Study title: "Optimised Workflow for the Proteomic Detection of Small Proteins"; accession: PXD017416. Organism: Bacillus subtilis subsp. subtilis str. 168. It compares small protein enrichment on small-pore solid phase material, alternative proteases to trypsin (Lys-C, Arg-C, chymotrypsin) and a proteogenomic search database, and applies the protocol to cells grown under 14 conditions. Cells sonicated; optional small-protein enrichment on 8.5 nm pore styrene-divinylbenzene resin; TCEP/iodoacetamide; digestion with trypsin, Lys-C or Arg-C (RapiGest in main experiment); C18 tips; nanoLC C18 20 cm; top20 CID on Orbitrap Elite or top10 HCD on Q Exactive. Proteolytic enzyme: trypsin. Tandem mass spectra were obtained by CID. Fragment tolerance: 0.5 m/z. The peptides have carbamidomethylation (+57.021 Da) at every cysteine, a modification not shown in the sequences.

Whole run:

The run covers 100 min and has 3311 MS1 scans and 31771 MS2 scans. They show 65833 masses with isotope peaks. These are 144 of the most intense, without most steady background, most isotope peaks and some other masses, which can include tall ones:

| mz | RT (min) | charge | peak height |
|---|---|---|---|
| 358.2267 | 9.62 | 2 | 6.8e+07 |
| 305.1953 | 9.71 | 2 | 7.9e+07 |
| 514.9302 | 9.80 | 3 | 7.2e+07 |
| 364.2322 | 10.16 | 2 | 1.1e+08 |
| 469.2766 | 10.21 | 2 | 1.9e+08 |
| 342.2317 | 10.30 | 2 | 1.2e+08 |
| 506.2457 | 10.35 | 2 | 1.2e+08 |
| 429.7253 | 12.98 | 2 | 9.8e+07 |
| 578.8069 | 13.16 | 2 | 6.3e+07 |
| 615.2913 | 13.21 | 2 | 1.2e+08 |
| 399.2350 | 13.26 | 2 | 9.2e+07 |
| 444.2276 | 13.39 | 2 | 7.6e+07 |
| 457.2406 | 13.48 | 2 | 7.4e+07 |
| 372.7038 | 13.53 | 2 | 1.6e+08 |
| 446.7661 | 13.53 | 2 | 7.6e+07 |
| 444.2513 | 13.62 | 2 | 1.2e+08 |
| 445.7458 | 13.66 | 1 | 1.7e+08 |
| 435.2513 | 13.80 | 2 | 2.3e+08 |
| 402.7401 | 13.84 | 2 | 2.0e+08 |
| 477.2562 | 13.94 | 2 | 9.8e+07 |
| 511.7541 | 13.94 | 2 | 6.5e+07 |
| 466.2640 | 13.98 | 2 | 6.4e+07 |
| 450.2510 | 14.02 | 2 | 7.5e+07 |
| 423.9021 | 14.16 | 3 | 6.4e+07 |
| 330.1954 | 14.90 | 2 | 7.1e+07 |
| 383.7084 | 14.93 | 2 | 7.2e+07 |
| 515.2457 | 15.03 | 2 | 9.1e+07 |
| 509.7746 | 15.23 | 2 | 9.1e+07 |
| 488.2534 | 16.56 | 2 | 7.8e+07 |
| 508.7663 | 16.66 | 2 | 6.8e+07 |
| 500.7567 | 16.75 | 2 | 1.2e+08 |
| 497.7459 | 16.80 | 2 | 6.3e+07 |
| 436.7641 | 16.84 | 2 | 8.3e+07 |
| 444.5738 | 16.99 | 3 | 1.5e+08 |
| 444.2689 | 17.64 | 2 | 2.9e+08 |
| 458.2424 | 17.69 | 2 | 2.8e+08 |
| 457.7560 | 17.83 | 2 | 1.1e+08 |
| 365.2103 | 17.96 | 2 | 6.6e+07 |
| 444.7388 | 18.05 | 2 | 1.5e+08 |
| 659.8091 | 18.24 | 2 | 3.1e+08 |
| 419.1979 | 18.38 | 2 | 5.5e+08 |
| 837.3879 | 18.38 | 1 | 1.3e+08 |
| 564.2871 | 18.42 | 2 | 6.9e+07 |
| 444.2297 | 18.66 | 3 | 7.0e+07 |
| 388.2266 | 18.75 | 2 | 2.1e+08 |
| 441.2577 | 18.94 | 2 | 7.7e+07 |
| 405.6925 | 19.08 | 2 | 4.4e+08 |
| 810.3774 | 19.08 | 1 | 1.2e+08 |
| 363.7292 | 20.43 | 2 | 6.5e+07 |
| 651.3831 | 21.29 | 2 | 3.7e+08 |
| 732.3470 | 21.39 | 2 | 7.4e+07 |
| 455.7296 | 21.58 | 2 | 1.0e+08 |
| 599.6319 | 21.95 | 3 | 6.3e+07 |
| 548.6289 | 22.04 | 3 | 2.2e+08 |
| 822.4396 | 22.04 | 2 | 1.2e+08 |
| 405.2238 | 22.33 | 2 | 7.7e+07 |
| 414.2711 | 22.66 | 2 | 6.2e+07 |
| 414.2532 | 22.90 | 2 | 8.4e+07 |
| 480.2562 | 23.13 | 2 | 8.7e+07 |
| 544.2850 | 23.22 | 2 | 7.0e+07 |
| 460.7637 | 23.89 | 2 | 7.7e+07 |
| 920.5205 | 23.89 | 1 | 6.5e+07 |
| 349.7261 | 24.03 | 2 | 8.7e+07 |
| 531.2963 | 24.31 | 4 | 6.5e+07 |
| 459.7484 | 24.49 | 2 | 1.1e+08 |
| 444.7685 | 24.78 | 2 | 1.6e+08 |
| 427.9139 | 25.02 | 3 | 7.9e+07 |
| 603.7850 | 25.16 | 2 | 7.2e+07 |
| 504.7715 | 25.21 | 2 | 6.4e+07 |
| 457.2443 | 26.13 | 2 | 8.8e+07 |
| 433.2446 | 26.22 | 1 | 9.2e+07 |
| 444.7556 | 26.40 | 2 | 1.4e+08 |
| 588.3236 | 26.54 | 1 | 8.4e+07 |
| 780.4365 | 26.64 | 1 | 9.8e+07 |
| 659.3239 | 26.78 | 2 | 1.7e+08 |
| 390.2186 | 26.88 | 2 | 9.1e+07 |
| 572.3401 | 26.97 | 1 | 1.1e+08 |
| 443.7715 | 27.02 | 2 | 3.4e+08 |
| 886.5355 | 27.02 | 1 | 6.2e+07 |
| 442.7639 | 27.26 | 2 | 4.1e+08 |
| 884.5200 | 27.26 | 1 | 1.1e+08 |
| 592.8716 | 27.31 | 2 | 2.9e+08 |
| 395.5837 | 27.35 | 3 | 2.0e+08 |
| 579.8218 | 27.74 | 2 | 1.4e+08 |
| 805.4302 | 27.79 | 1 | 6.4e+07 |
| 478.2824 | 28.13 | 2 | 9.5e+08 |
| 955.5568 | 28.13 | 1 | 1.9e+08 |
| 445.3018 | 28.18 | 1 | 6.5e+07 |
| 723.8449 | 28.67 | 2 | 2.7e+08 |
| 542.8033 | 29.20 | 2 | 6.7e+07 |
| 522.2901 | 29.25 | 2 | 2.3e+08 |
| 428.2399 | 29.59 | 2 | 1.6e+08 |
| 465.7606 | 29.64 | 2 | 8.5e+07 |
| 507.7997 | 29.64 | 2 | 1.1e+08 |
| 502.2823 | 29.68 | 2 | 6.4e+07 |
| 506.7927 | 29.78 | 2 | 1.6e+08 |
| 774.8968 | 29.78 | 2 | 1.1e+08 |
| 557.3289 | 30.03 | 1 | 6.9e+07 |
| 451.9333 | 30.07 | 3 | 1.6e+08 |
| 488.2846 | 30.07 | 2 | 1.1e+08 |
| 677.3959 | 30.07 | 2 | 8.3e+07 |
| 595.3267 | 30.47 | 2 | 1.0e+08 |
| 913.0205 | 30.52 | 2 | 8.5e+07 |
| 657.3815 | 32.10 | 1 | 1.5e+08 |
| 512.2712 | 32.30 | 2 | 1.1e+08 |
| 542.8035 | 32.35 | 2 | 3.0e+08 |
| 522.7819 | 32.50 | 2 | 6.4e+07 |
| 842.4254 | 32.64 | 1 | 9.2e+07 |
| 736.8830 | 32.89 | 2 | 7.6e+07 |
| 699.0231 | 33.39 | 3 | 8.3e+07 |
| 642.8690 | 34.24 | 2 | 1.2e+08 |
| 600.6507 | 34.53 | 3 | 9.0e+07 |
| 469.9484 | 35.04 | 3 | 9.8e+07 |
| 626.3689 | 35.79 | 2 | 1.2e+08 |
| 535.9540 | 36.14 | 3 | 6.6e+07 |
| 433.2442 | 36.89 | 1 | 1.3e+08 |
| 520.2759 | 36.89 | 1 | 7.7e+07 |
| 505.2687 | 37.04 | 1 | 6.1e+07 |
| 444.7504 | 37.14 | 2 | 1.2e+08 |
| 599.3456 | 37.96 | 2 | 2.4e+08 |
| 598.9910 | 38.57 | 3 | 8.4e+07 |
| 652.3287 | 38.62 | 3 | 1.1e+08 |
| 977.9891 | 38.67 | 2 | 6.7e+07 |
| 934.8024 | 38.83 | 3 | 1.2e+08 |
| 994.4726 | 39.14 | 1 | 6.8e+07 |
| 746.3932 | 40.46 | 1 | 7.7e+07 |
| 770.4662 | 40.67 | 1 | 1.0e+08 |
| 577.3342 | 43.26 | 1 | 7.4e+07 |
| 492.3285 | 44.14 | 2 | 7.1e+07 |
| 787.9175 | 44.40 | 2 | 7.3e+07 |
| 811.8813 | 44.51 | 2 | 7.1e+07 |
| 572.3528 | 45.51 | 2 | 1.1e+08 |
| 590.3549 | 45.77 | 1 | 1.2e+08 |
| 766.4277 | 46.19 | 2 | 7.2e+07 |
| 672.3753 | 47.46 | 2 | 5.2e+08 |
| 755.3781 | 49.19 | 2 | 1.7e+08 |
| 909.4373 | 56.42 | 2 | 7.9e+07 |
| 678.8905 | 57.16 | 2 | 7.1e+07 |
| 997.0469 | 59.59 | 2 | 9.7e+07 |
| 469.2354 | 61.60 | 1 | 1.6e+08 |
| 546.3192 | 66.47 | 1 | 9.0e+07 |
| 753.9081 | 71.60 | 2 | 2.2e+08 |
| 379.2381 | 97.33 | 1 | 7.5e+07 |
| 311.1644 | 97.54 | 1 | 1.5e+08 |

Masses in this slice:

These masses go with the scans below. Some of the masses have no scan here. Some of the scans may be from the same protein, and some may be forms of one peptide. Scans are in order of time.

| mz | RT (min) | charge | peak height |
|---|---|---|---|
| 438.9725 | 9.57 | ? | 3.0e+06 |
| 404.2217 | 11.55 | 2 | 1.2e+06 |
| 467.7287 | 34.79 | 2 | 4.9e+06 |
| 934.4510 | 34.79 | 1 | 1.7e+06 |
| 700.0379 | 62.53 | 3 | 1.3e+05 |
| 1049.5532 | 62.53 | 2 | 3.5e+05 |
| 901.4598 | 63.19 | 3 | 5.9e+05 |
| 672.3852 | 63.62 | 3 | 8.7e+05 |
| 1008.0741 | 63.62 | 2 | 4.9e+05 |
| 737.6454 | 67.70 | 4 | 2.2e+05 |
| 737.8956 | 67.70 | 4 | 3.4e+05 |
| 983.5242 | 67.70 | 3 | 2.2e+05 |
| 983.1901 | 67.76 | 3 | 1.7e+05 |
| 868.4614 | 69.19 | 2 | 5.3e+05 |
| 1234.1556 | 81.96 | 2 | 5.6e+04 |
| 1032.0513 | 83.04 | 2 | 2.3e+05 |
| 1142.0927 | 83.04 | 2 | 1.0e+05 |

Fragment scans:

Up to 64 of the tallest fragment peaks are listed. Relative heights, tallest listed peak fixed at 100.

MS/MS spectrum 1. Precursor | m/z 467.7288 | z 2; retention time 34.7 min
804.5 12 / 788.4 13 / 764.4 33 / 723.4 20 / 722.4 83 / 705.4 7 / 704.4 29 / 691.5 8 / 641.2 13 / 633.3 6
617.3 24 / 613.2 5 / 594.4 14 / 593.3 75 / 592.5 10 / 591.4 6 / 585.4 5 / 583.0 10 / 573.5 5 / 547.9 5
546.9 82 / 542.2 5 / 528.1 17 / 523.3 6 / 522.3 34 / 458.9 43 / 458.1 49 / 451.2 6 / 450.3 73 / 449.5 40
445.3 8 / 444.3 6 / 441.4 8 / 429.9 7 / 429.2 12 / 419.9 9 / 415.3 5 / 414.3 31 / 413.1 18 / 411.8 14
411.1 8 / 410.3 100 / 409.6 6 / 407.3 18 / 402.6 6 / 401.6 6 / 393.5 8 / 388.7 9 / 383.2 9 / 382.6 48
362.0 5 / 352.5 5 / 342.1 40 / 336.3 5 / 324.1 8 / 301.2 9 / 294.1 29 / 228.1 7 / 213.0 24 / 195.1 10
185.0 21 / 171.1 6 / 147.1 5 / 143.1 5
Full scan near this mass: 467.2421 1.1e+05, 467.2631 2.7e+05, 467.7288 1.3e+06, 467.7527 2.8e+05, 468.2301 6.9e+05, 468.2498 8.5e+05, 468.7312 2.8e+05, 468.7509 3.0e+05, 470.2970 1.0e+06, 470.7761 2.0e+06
Matched peaks: y1+ +K 147.1, y2+ +F 294.1, y3+ +I 407.3, y4+ +D 522.3, y5+ +A 593.3, y6+ +E 722.4, y7++ +P 410.3, b2+ +DP 213.0, b3+ +E 342.1, b4+ +A 413.1, b5+ +D 528.1, b6+ +I 641.2, b7+ +F 788.4, y6-H2O+ 704.4, b2-H2O+ 195.1, b3-H2O+ 324.1, a2+ 185.0, y4+ 13C 523.3, y5+ 13C 594.4, y6+ 13C 723.4
Suggested sequence: DPEADIFK, 99%
Protein: Electron transfer flavoprotein subunit alpha (etfA, P94551)

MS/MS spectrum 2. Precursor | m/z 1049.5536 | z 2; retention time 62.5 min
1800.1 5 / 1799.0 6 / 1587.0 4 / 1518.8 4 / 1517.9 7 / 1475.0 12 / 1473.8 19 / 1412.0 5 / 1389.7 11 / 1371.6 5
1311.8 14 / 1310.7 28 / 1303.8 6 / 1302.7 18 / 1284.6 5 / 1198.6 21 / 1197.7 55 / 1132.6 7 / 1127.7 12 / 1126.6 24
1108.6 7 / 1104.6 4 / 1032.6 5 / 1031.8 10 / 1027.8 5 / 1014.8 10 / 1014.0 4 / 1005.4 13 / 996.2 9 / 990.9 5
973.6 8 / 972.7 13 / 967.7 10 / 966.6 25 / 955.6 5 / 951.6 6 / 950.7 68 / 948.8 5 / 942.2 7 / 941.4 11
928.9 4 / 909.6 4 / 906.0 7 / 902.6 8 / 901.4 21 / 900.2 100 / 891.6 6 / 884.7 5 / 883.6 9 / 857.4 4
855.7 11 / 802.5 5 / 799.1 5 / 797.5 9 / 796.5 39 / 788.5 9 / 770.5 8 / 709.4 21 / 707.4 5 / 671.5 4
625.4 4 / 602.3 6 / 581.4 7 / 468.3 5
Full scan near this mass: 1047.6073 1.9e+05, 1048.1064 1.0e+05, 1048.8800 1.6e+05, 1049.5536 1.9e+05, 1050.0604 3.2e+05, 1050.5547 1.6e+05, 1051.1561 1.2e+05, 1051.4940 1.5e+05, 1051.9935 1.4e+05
Matched peaks: y4+ 468.3, y5+ +I 581.4, y7+ +GA 709.4, y8+ +S 796.5, y9+ +I 909.6, y10+ +G 966.6, y11+ +C 1126.6, y12+ +A 1197.7, y13+ +I 1310.7, y14+ +Y 1473.8, y15+ +L 1587.0, y17+ +PD 1799.0, y17++ 900.2, y18++ +T 950.7, b6+ 625.4, b7+ +Y 788.5, b9+ +IA 972.7, b10+ +C 1132.6, b12+ +GI 1302.7, b13+ +S 1389.7, b15+ +GA 1517.9, y11-H2O+ 1108.6, b7-H2O+ 770.5, b8-H2O+ 883.6, b19-H2O++ 996.2, a10+ 1104.6, y8+ 13C 797.5, b8-H2O+ 13C 884.7, y10+ 13C 967.7, b9+ 13C 973.6, y11+ 13C 1127.7, y12+ 13C 1198.6, b12+ 13C 1303.8, y13+ 13C 1311.8, y14+ 13C 1475.0, b15+ 13C 1518.8, y17+ 13C 1800.1
Suggested sequence: VVTPDLYIACGISGAIQHLA, 99%
Protein: Electron transfer flavoprotein subunit alpha (etfA, P94551)

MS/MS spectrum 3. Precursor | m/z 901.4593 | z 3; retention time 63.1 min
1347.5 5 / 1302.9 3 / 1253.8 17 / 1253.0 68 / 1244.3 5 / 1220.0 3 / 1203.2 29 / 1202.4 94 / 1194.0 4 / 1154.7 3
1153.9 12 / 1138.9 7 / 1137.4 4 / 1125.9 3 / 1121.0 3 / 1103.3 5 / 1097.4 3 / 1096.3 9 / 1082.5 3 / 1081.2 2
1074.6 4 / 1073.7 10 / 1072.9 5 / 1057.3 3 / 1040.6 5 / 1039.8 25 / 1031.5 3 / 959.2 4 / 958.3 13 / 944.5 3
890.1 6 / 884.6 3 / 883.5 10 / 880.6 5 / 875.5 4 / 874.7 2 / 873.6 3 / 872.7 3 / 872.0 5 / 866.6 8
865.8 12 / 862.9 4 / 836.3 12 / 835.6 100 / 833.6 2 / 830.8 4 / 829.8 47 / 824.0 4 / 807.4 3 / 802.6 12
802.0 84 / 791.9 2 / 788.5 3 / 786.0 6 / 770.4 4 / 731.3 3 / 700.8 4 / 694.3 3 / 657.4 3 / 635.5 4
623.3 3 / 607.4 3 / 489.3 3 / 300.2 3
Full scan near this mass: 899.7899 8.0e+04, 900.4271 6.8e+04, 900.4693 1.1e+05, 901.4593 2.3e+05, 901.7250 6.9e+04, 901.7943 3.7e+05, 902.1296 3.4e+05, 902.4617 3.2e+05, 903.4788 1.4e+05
Against scan 2, this peptide measures about 604.26 Da heavier. The peaks in common include scan 2's b7+. Shifted by that mass, divided by the ion's charge: scan 2's y17++ to 1202.4 (y23++ here), y18++ to 1253.0 (y24++ here).
Matched peaks: y6+ 623.3, y7+ +A 694.3, y8+ +L 807.4, y9+ +H 944.5, y13++ 657.4, y14++ +S 700.8, y16++ +GI 786.0, y17++ +C 865.8, y19++ +IA 958.3, y20++ +Y 1039.8, y21++ +L 1096.3, y22++ +D 1153.9, y23++ +P 1202.4, y23+++ 802.0, y24++ +T 1253.0, y24+++ 835.6, b3+ +VVT 300.2, b7+ 788.5, b6-H2O+ 607.4, b7-H2O+ 770.4, b8-H2O+ 883.5, b8-H2O+ 13C 884.6
Suggested sequence: VVTPDLYIACGISGAIQHLAGMSNSK, 99%
Protein: Electron transfer flavoprotein subunit alpha (etfA, P94551)

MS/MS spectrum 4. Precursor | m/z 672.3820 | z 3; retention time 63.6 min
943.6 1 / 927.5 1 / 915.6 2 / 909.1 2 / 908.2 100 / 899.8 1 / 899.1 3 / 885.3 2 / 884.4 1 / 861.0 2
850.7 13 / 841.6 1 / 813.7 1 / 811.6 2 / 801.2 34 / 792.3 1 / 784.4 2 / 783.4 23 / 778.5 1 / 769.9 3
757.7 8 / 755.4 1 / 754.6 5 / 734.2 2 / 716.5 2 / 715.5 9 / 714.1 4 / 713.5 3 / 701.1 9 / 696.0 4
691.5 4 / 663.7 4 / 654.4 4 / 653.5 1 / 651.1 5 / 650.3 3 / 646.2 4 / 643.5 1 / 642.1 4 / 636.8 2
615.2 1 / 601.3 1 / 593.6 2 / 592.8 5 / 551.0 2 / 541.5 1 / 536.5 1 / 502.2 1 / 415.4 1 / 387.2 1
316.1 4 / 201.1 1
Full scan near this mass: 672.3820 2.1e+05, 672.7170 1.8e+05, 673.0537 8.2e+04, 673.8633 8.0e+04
Matched peaks: y6+ 715.5, y8+ +TV 915.6, y11++ +DLR 650.3, y12++ +T 701.1, y13++ +L 757.7, y14++ +S 801.2, y15++ +V 850.7, y16++ +D 908.2, b3+ +SID 316.1, y16-H2O++ 899.1
Suggested sequence: SIDVSLTDLRTVIQEVVK, 99%
Protein: Electron transfer flavoprotein subunit alpha (etfA, P94551)

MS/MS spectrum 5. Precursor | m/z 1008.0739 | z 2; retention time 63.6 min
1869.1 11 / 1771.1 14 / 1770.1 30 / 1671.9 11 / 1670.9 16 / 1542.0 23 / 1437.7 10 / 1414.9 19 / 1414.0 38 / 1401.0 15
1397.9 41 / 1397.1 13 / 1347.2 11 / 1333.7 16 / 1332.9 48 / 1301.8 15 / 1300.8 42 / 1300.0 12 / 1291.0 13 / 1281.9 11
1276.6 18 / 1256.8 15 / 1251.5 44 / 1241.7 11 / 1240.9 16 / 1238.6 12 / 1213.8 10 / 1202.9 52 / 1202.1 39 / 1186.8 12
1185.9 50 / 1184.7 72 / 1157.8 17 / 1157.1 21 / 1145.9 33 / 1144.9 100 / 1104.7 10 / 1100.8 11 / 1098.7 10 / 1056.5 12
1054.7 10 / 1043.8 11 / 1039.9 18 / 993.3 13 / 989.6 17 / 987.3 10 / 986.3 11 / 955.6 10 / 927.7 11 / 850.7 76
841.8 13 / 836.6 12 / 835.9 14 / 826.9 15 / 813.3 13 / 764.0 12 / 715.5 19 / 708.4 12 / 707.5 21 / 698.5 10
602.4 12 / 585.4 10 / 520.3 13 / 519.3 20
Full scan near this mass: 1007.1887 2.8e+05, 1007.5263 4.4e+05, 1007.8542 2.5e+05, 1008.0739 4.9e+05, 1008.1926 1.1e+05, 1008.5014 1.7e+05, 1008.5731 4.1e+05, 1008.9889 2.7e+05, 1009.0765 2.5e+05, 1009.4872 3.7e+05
Matched peaks: y5+ 602.4, y6+ +I 715.5, y10+ 1184.7, y11+ +D 1300.0, y12+ +T 1401.0, y15++ +VSL 850.7, b10+ 1100.8, b12+ +TV 1300.8, b13+ +I 1414.0, b14+ +Q 1542.0, b15+ +E 1670.9, b16+ +V 1770.1, b17+ +V 1869.1, y5-NH3+ 585.4, y9-NH3+ 1054.7, y11-H2O+ 1281.9, b8-H2O+ 813.3, b7-H2O+ or y6-NH3+ 698.5, b12+ 13C 1301.8, b13+ 13C 1414.9, b15+ 13C 1671.9, b16+ 13C 1771.1
Suggested sequence: SIDVSLTDLRTVIQEVVK, 99%
Protein: Electron transfer flavoprotein subunit alpha (etfA, P94551)

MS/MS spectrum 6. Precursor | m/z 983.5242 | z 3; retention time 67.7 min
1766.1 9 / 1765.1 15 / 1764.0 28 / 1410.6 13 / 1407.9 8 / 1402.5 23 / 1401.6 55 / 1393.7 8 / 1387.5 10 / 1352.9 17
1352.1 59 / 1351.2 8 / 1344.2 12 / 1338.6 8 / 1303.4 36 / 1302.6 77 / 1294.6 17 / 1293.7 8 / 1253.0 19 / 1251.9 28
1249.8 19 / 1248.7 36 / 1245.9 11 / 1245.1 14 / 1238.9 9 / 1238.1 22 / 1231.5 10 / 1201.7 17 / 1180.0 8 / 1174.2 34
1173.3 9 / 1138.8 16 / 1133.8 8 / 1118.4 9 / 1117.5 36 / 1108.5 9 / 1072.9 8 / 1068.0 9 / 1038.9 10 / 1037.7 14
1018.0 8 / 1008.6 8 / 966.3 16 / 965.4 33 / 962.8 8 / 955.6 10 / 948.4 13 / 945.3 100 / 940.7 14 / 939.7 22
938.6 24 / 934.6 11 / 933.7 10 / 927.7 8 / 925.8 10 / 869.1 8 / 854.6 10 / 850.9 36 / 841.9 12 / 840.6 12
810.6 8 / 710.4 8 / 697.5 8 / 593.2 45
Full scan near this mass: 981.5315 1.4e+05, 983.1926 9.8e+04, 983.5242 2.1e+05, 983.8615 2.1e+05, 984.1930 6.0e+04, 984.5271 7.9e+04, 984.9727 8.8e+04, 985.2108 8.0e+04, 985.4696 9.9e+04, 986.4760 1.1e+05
Matched peaks: nothing assigned
Suggested sequence: unidentified

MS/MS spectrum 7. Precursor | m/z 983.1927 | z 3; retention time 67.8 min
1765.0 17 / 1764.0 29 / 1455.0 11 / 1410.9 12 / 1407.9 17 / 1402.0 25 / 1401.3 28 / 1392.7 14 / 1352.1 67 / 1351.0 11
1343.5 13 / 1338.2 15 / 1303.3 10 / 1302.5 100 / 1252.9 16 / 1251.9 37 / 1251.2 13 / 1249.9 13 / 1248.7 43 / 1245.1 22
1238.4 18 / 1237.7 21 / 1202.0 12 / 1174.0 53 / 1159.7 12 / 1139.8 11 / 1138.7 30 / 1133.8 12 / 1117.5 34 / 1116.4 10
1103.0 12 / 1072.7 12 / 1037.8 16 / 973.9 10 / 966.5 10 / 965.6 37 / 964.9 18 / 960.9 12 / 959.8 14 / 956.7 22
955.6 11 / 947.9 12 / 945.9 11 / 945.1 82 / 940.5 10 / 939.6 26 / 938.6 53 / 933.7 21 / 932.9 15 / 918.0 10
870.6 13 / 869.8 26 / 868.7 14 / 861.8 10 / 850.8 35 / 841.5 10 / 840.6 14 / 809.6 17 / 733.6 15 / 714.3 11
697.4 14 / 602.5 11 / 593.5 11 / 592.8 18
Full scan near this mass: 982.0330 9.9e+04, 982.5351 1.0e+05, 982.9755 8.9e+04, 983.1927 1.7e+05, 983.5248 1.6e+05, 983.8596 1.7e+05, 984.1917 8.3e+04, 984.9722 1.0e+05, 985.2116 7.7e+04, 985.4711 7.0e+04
Matched peaks: y5+ 602.5, y15++ 850.8, y17++ +ID 964.9, y19++ +ES 1072.7, y23++ 1245.1, y26+++ +TSR 945.1, b9+ 933.7, b11+ +SI 1133.8, b12+ +D 1248.7, b17+ 1764.0, b21++ 1117.5, b22++ +I 1174.0, b23++ +Q 1237.7, b24++ +E 1302.5, b25++ +V 1352.1, b17+ 13C 1765.0
Suggested sequence: DTSRSGSIESIDVSLTDLRTVIQEVVK, 99%
Protein: Electron transfer flavoprotein subunit alpha (etfA, P94551)

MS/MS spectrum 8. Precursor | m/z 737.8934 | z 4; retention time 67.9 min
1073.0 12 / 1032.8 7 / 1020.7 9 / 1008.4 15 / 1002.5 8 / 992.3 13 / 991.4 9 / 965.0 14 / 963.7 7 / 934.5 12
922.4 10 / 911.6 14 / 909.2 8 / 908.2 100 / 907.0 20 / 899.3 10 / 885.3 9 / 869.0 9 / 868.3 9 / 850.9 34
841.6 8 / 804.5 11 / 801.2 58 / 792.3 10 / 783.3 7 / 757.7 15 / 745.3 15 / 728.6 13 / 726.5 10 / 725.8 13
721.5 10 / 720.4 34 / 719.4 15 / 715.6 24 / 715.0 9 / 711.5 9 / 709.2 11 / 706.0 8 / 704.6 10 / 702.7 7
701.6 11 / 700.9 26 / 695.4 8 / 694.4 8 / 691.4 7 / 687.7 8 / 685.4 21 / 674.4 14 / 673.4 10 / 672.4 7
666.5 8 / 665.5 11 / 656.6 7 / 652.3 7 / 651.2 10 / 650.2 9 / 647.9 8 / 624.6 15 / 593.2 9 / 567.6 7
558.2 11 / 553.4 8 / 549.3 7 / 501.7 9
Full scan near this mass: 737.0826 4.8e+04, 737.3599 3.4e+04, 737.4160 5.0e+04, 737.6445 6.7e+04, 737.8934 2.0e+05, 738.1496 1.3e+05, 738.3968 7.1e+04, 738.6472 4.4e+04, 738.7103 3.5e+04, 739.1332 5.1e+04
Matched peaks: y13++ 757.7, y14++ +S 801.2, y15++ +V 850.9, y16++ +D 908.2, b7+ 691.4, b8+ +I 804.5, b10-H2O+ 1002.5, b13++ or b7-NH3+ 674.4, y6+ or y19+++ 715.6
Suggested sequence: DTSRSGSIESIDVSLTDLRTVIQEVVK picked at isotope +1, 75%; alternatively DTSRSGSIESIDVSLTDLRTVIQ[+0.9840]EVVK, 5%
Protein: Electron transfer flavoprotein subunit alpha (etfA, P94551), if the peptide is right

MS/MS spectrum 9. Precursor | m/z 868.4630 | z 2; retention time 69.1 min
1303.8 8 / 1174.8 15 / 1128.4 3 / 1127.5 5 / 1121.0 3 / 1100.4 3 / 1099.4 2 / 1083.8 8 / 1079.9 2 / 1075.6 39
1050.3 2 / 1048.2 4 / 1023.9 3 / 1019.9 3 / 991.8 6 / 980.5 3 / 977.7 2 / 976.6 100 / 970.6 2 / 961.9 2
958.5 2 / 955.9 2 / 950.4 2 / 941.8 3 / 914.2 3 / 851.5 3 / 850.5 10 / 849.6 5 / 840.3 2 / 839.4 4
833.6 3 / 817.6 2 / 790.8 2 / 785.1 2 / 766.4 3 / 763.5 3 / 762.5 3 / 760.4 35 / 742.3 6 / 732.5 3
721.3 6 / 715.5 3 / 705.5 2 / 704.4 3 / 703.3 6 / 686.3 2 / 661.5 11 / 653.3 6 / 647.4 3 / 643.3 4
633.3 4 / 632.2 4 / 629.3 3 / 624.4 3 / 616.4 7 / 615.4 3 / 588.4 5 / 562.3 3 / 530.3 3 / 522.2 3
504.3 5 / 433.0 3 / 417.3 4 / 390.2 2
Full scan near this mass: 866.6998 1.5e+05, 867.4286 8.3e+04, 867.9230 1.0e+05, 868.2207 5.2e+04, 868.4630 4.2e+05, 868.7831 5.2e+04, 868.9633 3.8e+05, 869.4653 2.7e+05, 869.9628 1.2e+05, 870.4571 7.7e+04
Matched peaks: y5+ 653.3, y6+ +L 766.4, y8+ +PL 976.6, y9+ +V 1075.6, y10+ +V 1174.8, y11+ +E 1303.8, b5+ 562.3, b6+ +V 661.5, b7+ +V 760.4, b9+ +PL 970.6, b10+ +L 1083.8, y8-H2O+ 958.5, b6-H2O+ 643.3, b7-H2O+ 742.3, b8-H2O+ 839.4, b8-H2O+ 13C 840.3, y8+ 13C 977.7
Suggested sequence: GDLFEVVPLLTEEFK, 99%
Protein: Electron transfer flavoprotein subunit alpha (etfA, P94551)

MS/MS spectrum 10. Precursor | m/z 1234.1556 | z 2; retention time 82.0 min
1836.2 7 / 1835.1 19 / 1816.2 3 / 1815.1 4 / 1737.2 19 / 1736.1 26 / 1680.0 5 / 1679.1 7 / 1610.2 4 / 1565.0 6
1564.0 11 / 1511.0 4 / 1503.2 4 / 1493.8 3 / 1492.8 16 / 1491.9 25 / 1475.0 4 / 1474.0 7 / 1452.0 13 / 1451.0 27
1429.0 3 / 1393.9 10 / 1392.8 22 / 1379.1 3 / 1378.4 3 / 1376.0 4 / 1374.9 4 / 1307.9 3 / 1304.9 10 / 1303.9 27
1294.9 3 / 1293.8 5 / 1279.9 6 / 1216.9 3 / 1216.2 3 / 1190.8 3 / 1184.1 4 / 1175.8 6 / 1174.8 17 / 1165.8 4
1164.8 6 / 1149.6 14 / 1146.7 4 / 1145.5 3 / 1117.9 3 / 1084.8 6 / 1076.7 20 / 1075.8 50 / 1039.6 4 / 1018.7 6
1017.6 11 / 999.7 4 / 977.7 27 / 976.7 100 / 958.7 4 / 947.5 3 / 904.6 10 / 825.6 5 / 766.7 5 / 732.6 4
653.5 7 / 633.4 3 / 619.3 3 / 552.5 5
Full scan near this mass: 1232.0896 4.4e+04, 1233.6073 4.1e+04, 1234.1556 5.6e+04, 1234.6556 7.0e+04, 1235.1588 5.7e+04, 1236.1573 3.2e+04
Against scan 9, this peptide measures about 731.39 Da heavier. Shared peaks include scan 9's y5+, y6+, y8+, y9+, y10+ and y11+. Moved by the same mass: that scan's b5+ to 1293.8 (b12+ here), b6+ to 1392.8 (b13+ here), b7+ to 1491.9 (b14+ here), b10+ to 1815.1 (b17+ here).
Matched peaks: y4+ 552.5, y5+ +T 653.5, y6+ +L 766.7, y8+ +PL 976.7, y9+ +V 1075.8, y10+ +V 1174.8, y11+ +E 1303.9, y12+ +F 1451.0, y13+ +L 1564.0, y14+ +D 1679.1, y15+ +G 1736.1, y16+ +V 1835.1, y19++ +YGI 1084.8, b6+ 633.4, b7+ +V 732.6, b9+ +GD 904.6, b10+ +L 1017.6, b11+ +F 1164.8, b12+ +E 1293.8, b13+ +V 1392.8, b14+ +V 1491.9, b17+ +PLL 1815.1, y8-H2O+ 958.7, b10-H2O+ 999.7, b11-H2O+ 1146.7, b13-H2O+ 1374.9, b14-H2O+ 1474.0, y8+ 13C 977.7, b10+ 13C 1018.7, y9+ 13C 1076.7, b11+ 13C 1165.8, y10+ 13C 1175.8, b12+ 13C 1294.9, y11+ 13C 1304.9, b13-H2O+ 13C 1376.0, b13+ 13C 1393.9, y12+ 13C 1452.0, b14-H2O+ 13C 1475.0, b14+ 13C 1492.8, y13+ 13C 1565.0, y14+ 13C 1680.0, y15+ 13C 1737.2, b17+ 13C 1816.2, y16+ 13C 1836.2
Suggested sequence: IADYGIVGDLFEVVPLLTEEFK, 99%
Protein: Electron transfer flavoprotein subunit alpha (etfA, P94551)

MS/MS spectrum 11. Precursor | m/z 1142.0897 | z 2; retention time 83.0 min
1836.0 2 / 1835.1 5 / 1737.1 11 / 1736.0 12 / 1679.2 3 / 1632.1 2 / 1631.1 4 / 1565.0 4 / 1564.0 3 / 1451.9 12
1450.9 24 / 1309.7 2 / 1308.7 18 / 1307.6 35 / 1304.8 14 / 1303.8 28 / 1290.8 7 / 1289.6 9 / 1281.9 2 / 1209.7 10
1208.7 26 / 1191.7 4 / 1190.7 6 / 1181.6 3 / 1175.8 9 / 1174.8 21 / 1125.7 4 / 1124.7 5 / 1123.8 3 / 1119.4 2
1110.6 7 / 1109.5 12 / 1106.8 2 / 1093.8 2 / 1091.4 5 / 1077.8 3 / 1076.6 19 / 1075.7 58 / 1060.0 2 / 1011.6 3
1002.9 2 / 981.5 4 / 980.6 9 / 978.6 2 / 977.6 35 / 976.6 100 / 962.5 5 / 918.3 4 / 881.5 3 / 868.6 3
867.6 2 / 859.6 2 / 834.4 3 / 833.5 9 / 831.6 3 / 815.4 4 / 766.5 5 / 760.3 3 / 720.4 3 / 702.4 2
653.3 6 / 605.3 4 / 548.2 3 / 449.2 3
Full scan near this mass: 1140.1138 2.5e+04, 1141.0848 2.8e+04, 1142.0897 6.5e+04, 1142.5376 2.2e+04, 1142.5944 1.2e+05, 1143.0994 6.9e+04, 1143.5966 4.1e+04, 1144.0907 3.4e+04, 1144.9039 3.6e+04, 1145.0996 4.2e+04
Relative to scan 10, the neutral mass is about 184.13 Da lighter. Shared peaks include that scan's y9+, y10+, y11+, y12+, y13+, y14+, y15+ and y16+. Moved by the same mass: that scan's b6+ to 449.2 (b4+ here), b7+ to 548.2 (b5+ here), b9+ to 720.4 (b7+ here), b10+ to 833.5 (b8+ here), b11+ to 980.6 (b9+ here).
Matched peaks: y5+ 653.3, y6+ +L 766.5, y8+ +PL 976.6, y9+ +V 1075.7, y10+ +V 1174.8, y11+ +E 1303.8, y12+ +F 1450.9, y13+ +L 1564.0, y14+ +D 1679.2, y15+ +G 1736.0, y15++ 868.6, y16+ +V 1835.1, y16++ 918.3, b4+ 449.2, b5+ +V 548.2, b6+ +G 605.3, b7+ +D 720.4, b8+ +L 833.5, b9+ +F 980.6, b10+ +E 1109.5, b11+ +V 1208.7, b12+ +V 1307.6, b15+ +PLL 1631.1, b7-H2O+ 702.4, b8-H2O+ 815.4, b9-H2O+ 962.5, b11-H2O+ 1190.7, b12-H2O+ 1289.6, b8+ 13C 834.4, y8+ 13C 977.6, b9+ 13C 981.5, y9+ 13C 1076.6, b10+ 13C 1110.6, y10+ 13C 1175.8, b11-H2O+ 13C 1191.7, b11+ 13C 1209.7, b12-H2O+ 13C 1290.8, y11+ 13C 1304.8, b12+ 13C 1308.7, y12+ 13C 1451.9, y13+ 13C 1565.0, b15+ 13C 1632.1, y15+ 13C 1737.1, y16+ 13C 1836.0
Suggested sequence: DYGIVGDLFEVVPLLTEEFK, 99%
Protein: Electron transfer flavoprotein subunit alpha (etfA, P94551)

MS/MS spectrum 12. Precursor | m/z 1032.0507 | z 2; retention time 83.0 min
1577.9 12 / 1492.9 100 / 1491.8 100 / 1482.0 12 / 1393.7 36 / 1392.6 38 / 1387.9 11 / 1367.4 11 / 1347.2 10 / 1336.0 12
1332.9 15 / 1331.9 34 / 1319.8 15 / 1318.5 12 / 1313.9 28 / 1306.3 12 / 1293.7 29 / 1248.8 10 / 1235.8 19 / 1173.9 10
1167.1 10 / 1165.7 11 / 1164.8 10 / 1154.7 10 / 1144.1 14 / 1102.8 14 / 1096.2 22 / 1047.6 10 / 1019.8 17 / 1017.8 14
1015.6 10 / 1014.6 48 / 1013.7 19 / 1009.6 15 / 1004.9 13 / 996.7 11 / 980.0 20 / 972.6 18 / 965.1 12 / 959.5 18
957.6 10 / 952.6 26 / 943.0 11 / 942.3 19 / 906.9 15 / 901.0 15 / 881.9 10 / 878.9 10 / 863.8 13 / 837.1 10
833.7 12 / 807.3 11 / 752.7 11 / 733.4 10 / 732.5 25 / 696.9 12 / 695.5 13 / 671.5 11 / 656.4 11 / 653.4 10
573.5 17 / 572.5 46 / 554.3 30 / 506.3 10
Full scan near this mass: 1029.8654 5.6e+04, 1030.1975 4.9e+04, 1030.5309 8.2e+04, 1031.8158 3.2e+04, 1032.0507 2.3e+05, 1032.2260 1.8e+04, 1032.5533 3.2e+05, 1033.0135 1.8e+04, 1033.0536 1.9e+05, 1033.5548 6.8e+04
Against scan 10, this peptide measures about 404.21 Da lighter. Shared peaks include scan 10's b7+, b10+, b11+, b12+, b13+ and b14+. Moved by the same mass: that scan's y8+ to 572.5 (y5+ here), y9+ to 671.5 (y6+ here), y15+ to 1331.9 (y12+ here).
Matched peaks: y5+ 572.5, y6+ +V 671.5, y12+ 1331.9, b7+ 732.5, b10+ +GDL 1017.8, b11+ +F 1164.8, b12+ +E 1293.7, b13+ +V 1392.6, b14+ +V 1491.8, y5-H2O+ 554.3, y6-H2O+ 653.4, y5+ 13C 573.5, b7+ 13C 733.4, y12+ 13C 1332.9, b13+ 13C 1393.7, b14+ 13C 1492.9
Suggested sequence: IADYGIVGDLFEVVPLLTE, 70%
Protein: Electron transfer flavoprotein subunit alpha (etfA, P94551), if the peptide is right

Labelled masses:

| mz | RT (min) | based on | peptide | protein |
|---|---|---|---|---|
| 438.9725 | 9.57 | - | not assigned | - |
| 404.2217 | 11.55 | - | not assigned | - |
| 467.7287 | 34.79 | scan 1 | DPEADIFK | etfA |
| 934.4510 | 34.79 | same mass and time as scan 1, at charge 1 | DPEADIFK | etfA |
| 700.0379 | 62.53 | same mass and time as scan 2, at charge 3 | VVTPDLYIACGISGAIQHLA | etfA |
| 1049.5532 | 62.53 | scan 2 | VVTPDLYIACGISGAIQHLA | etfA |
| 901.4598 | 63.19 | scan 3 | VVTPDLYIACGISGAIQHLAGMSNSK | etfA |
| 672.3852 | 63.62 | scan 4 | SIDVSLTDLRTVIQEVVK | etfA |
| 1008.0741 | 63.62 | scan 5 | SIDVSLTDLRTVIQEVVK | etfA |
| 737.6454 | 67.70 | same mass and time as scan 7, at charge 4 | DTSRSGSIESIDVSLTDLRTVIQEVVK | etfA |
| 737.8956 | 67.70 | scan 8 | DTSRSGSIESIDVSLTDLRTVIQEVVK picked at isotope +1 (uncertain) | etfA, if the peptide is right |
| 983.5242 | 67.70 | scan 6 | not assigned | - |
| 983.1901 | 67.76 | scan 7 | DTSRSGSIESIDVSLTDLRTVIQEVVK | etfA |
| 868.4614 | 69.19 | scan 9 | GDLFEVVPLLTEEFK | etfA |
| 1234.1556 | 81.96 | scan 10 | IADYGIVGDLFEVVPLLTEEFK | etfA |
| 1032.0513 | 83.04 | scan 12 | IADYGIVGDLFEVVPLLTE (uncertain) | etfA, if the peptide is right |
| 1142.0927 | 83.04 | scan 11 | DYGIVGDLFEVVPLLTEEFK | etfA |

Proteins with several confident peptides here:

- Scans 1, 2, 3, 4, 5, 7, 9, 10 and 11: 8 peptides of Electron transfer flavoprotein subunit alpha (etfA, P94551). These scans cover residues 166-192, 257-282 and 290-319 of its 325 residues. Scans 8 and 12 may belong here too.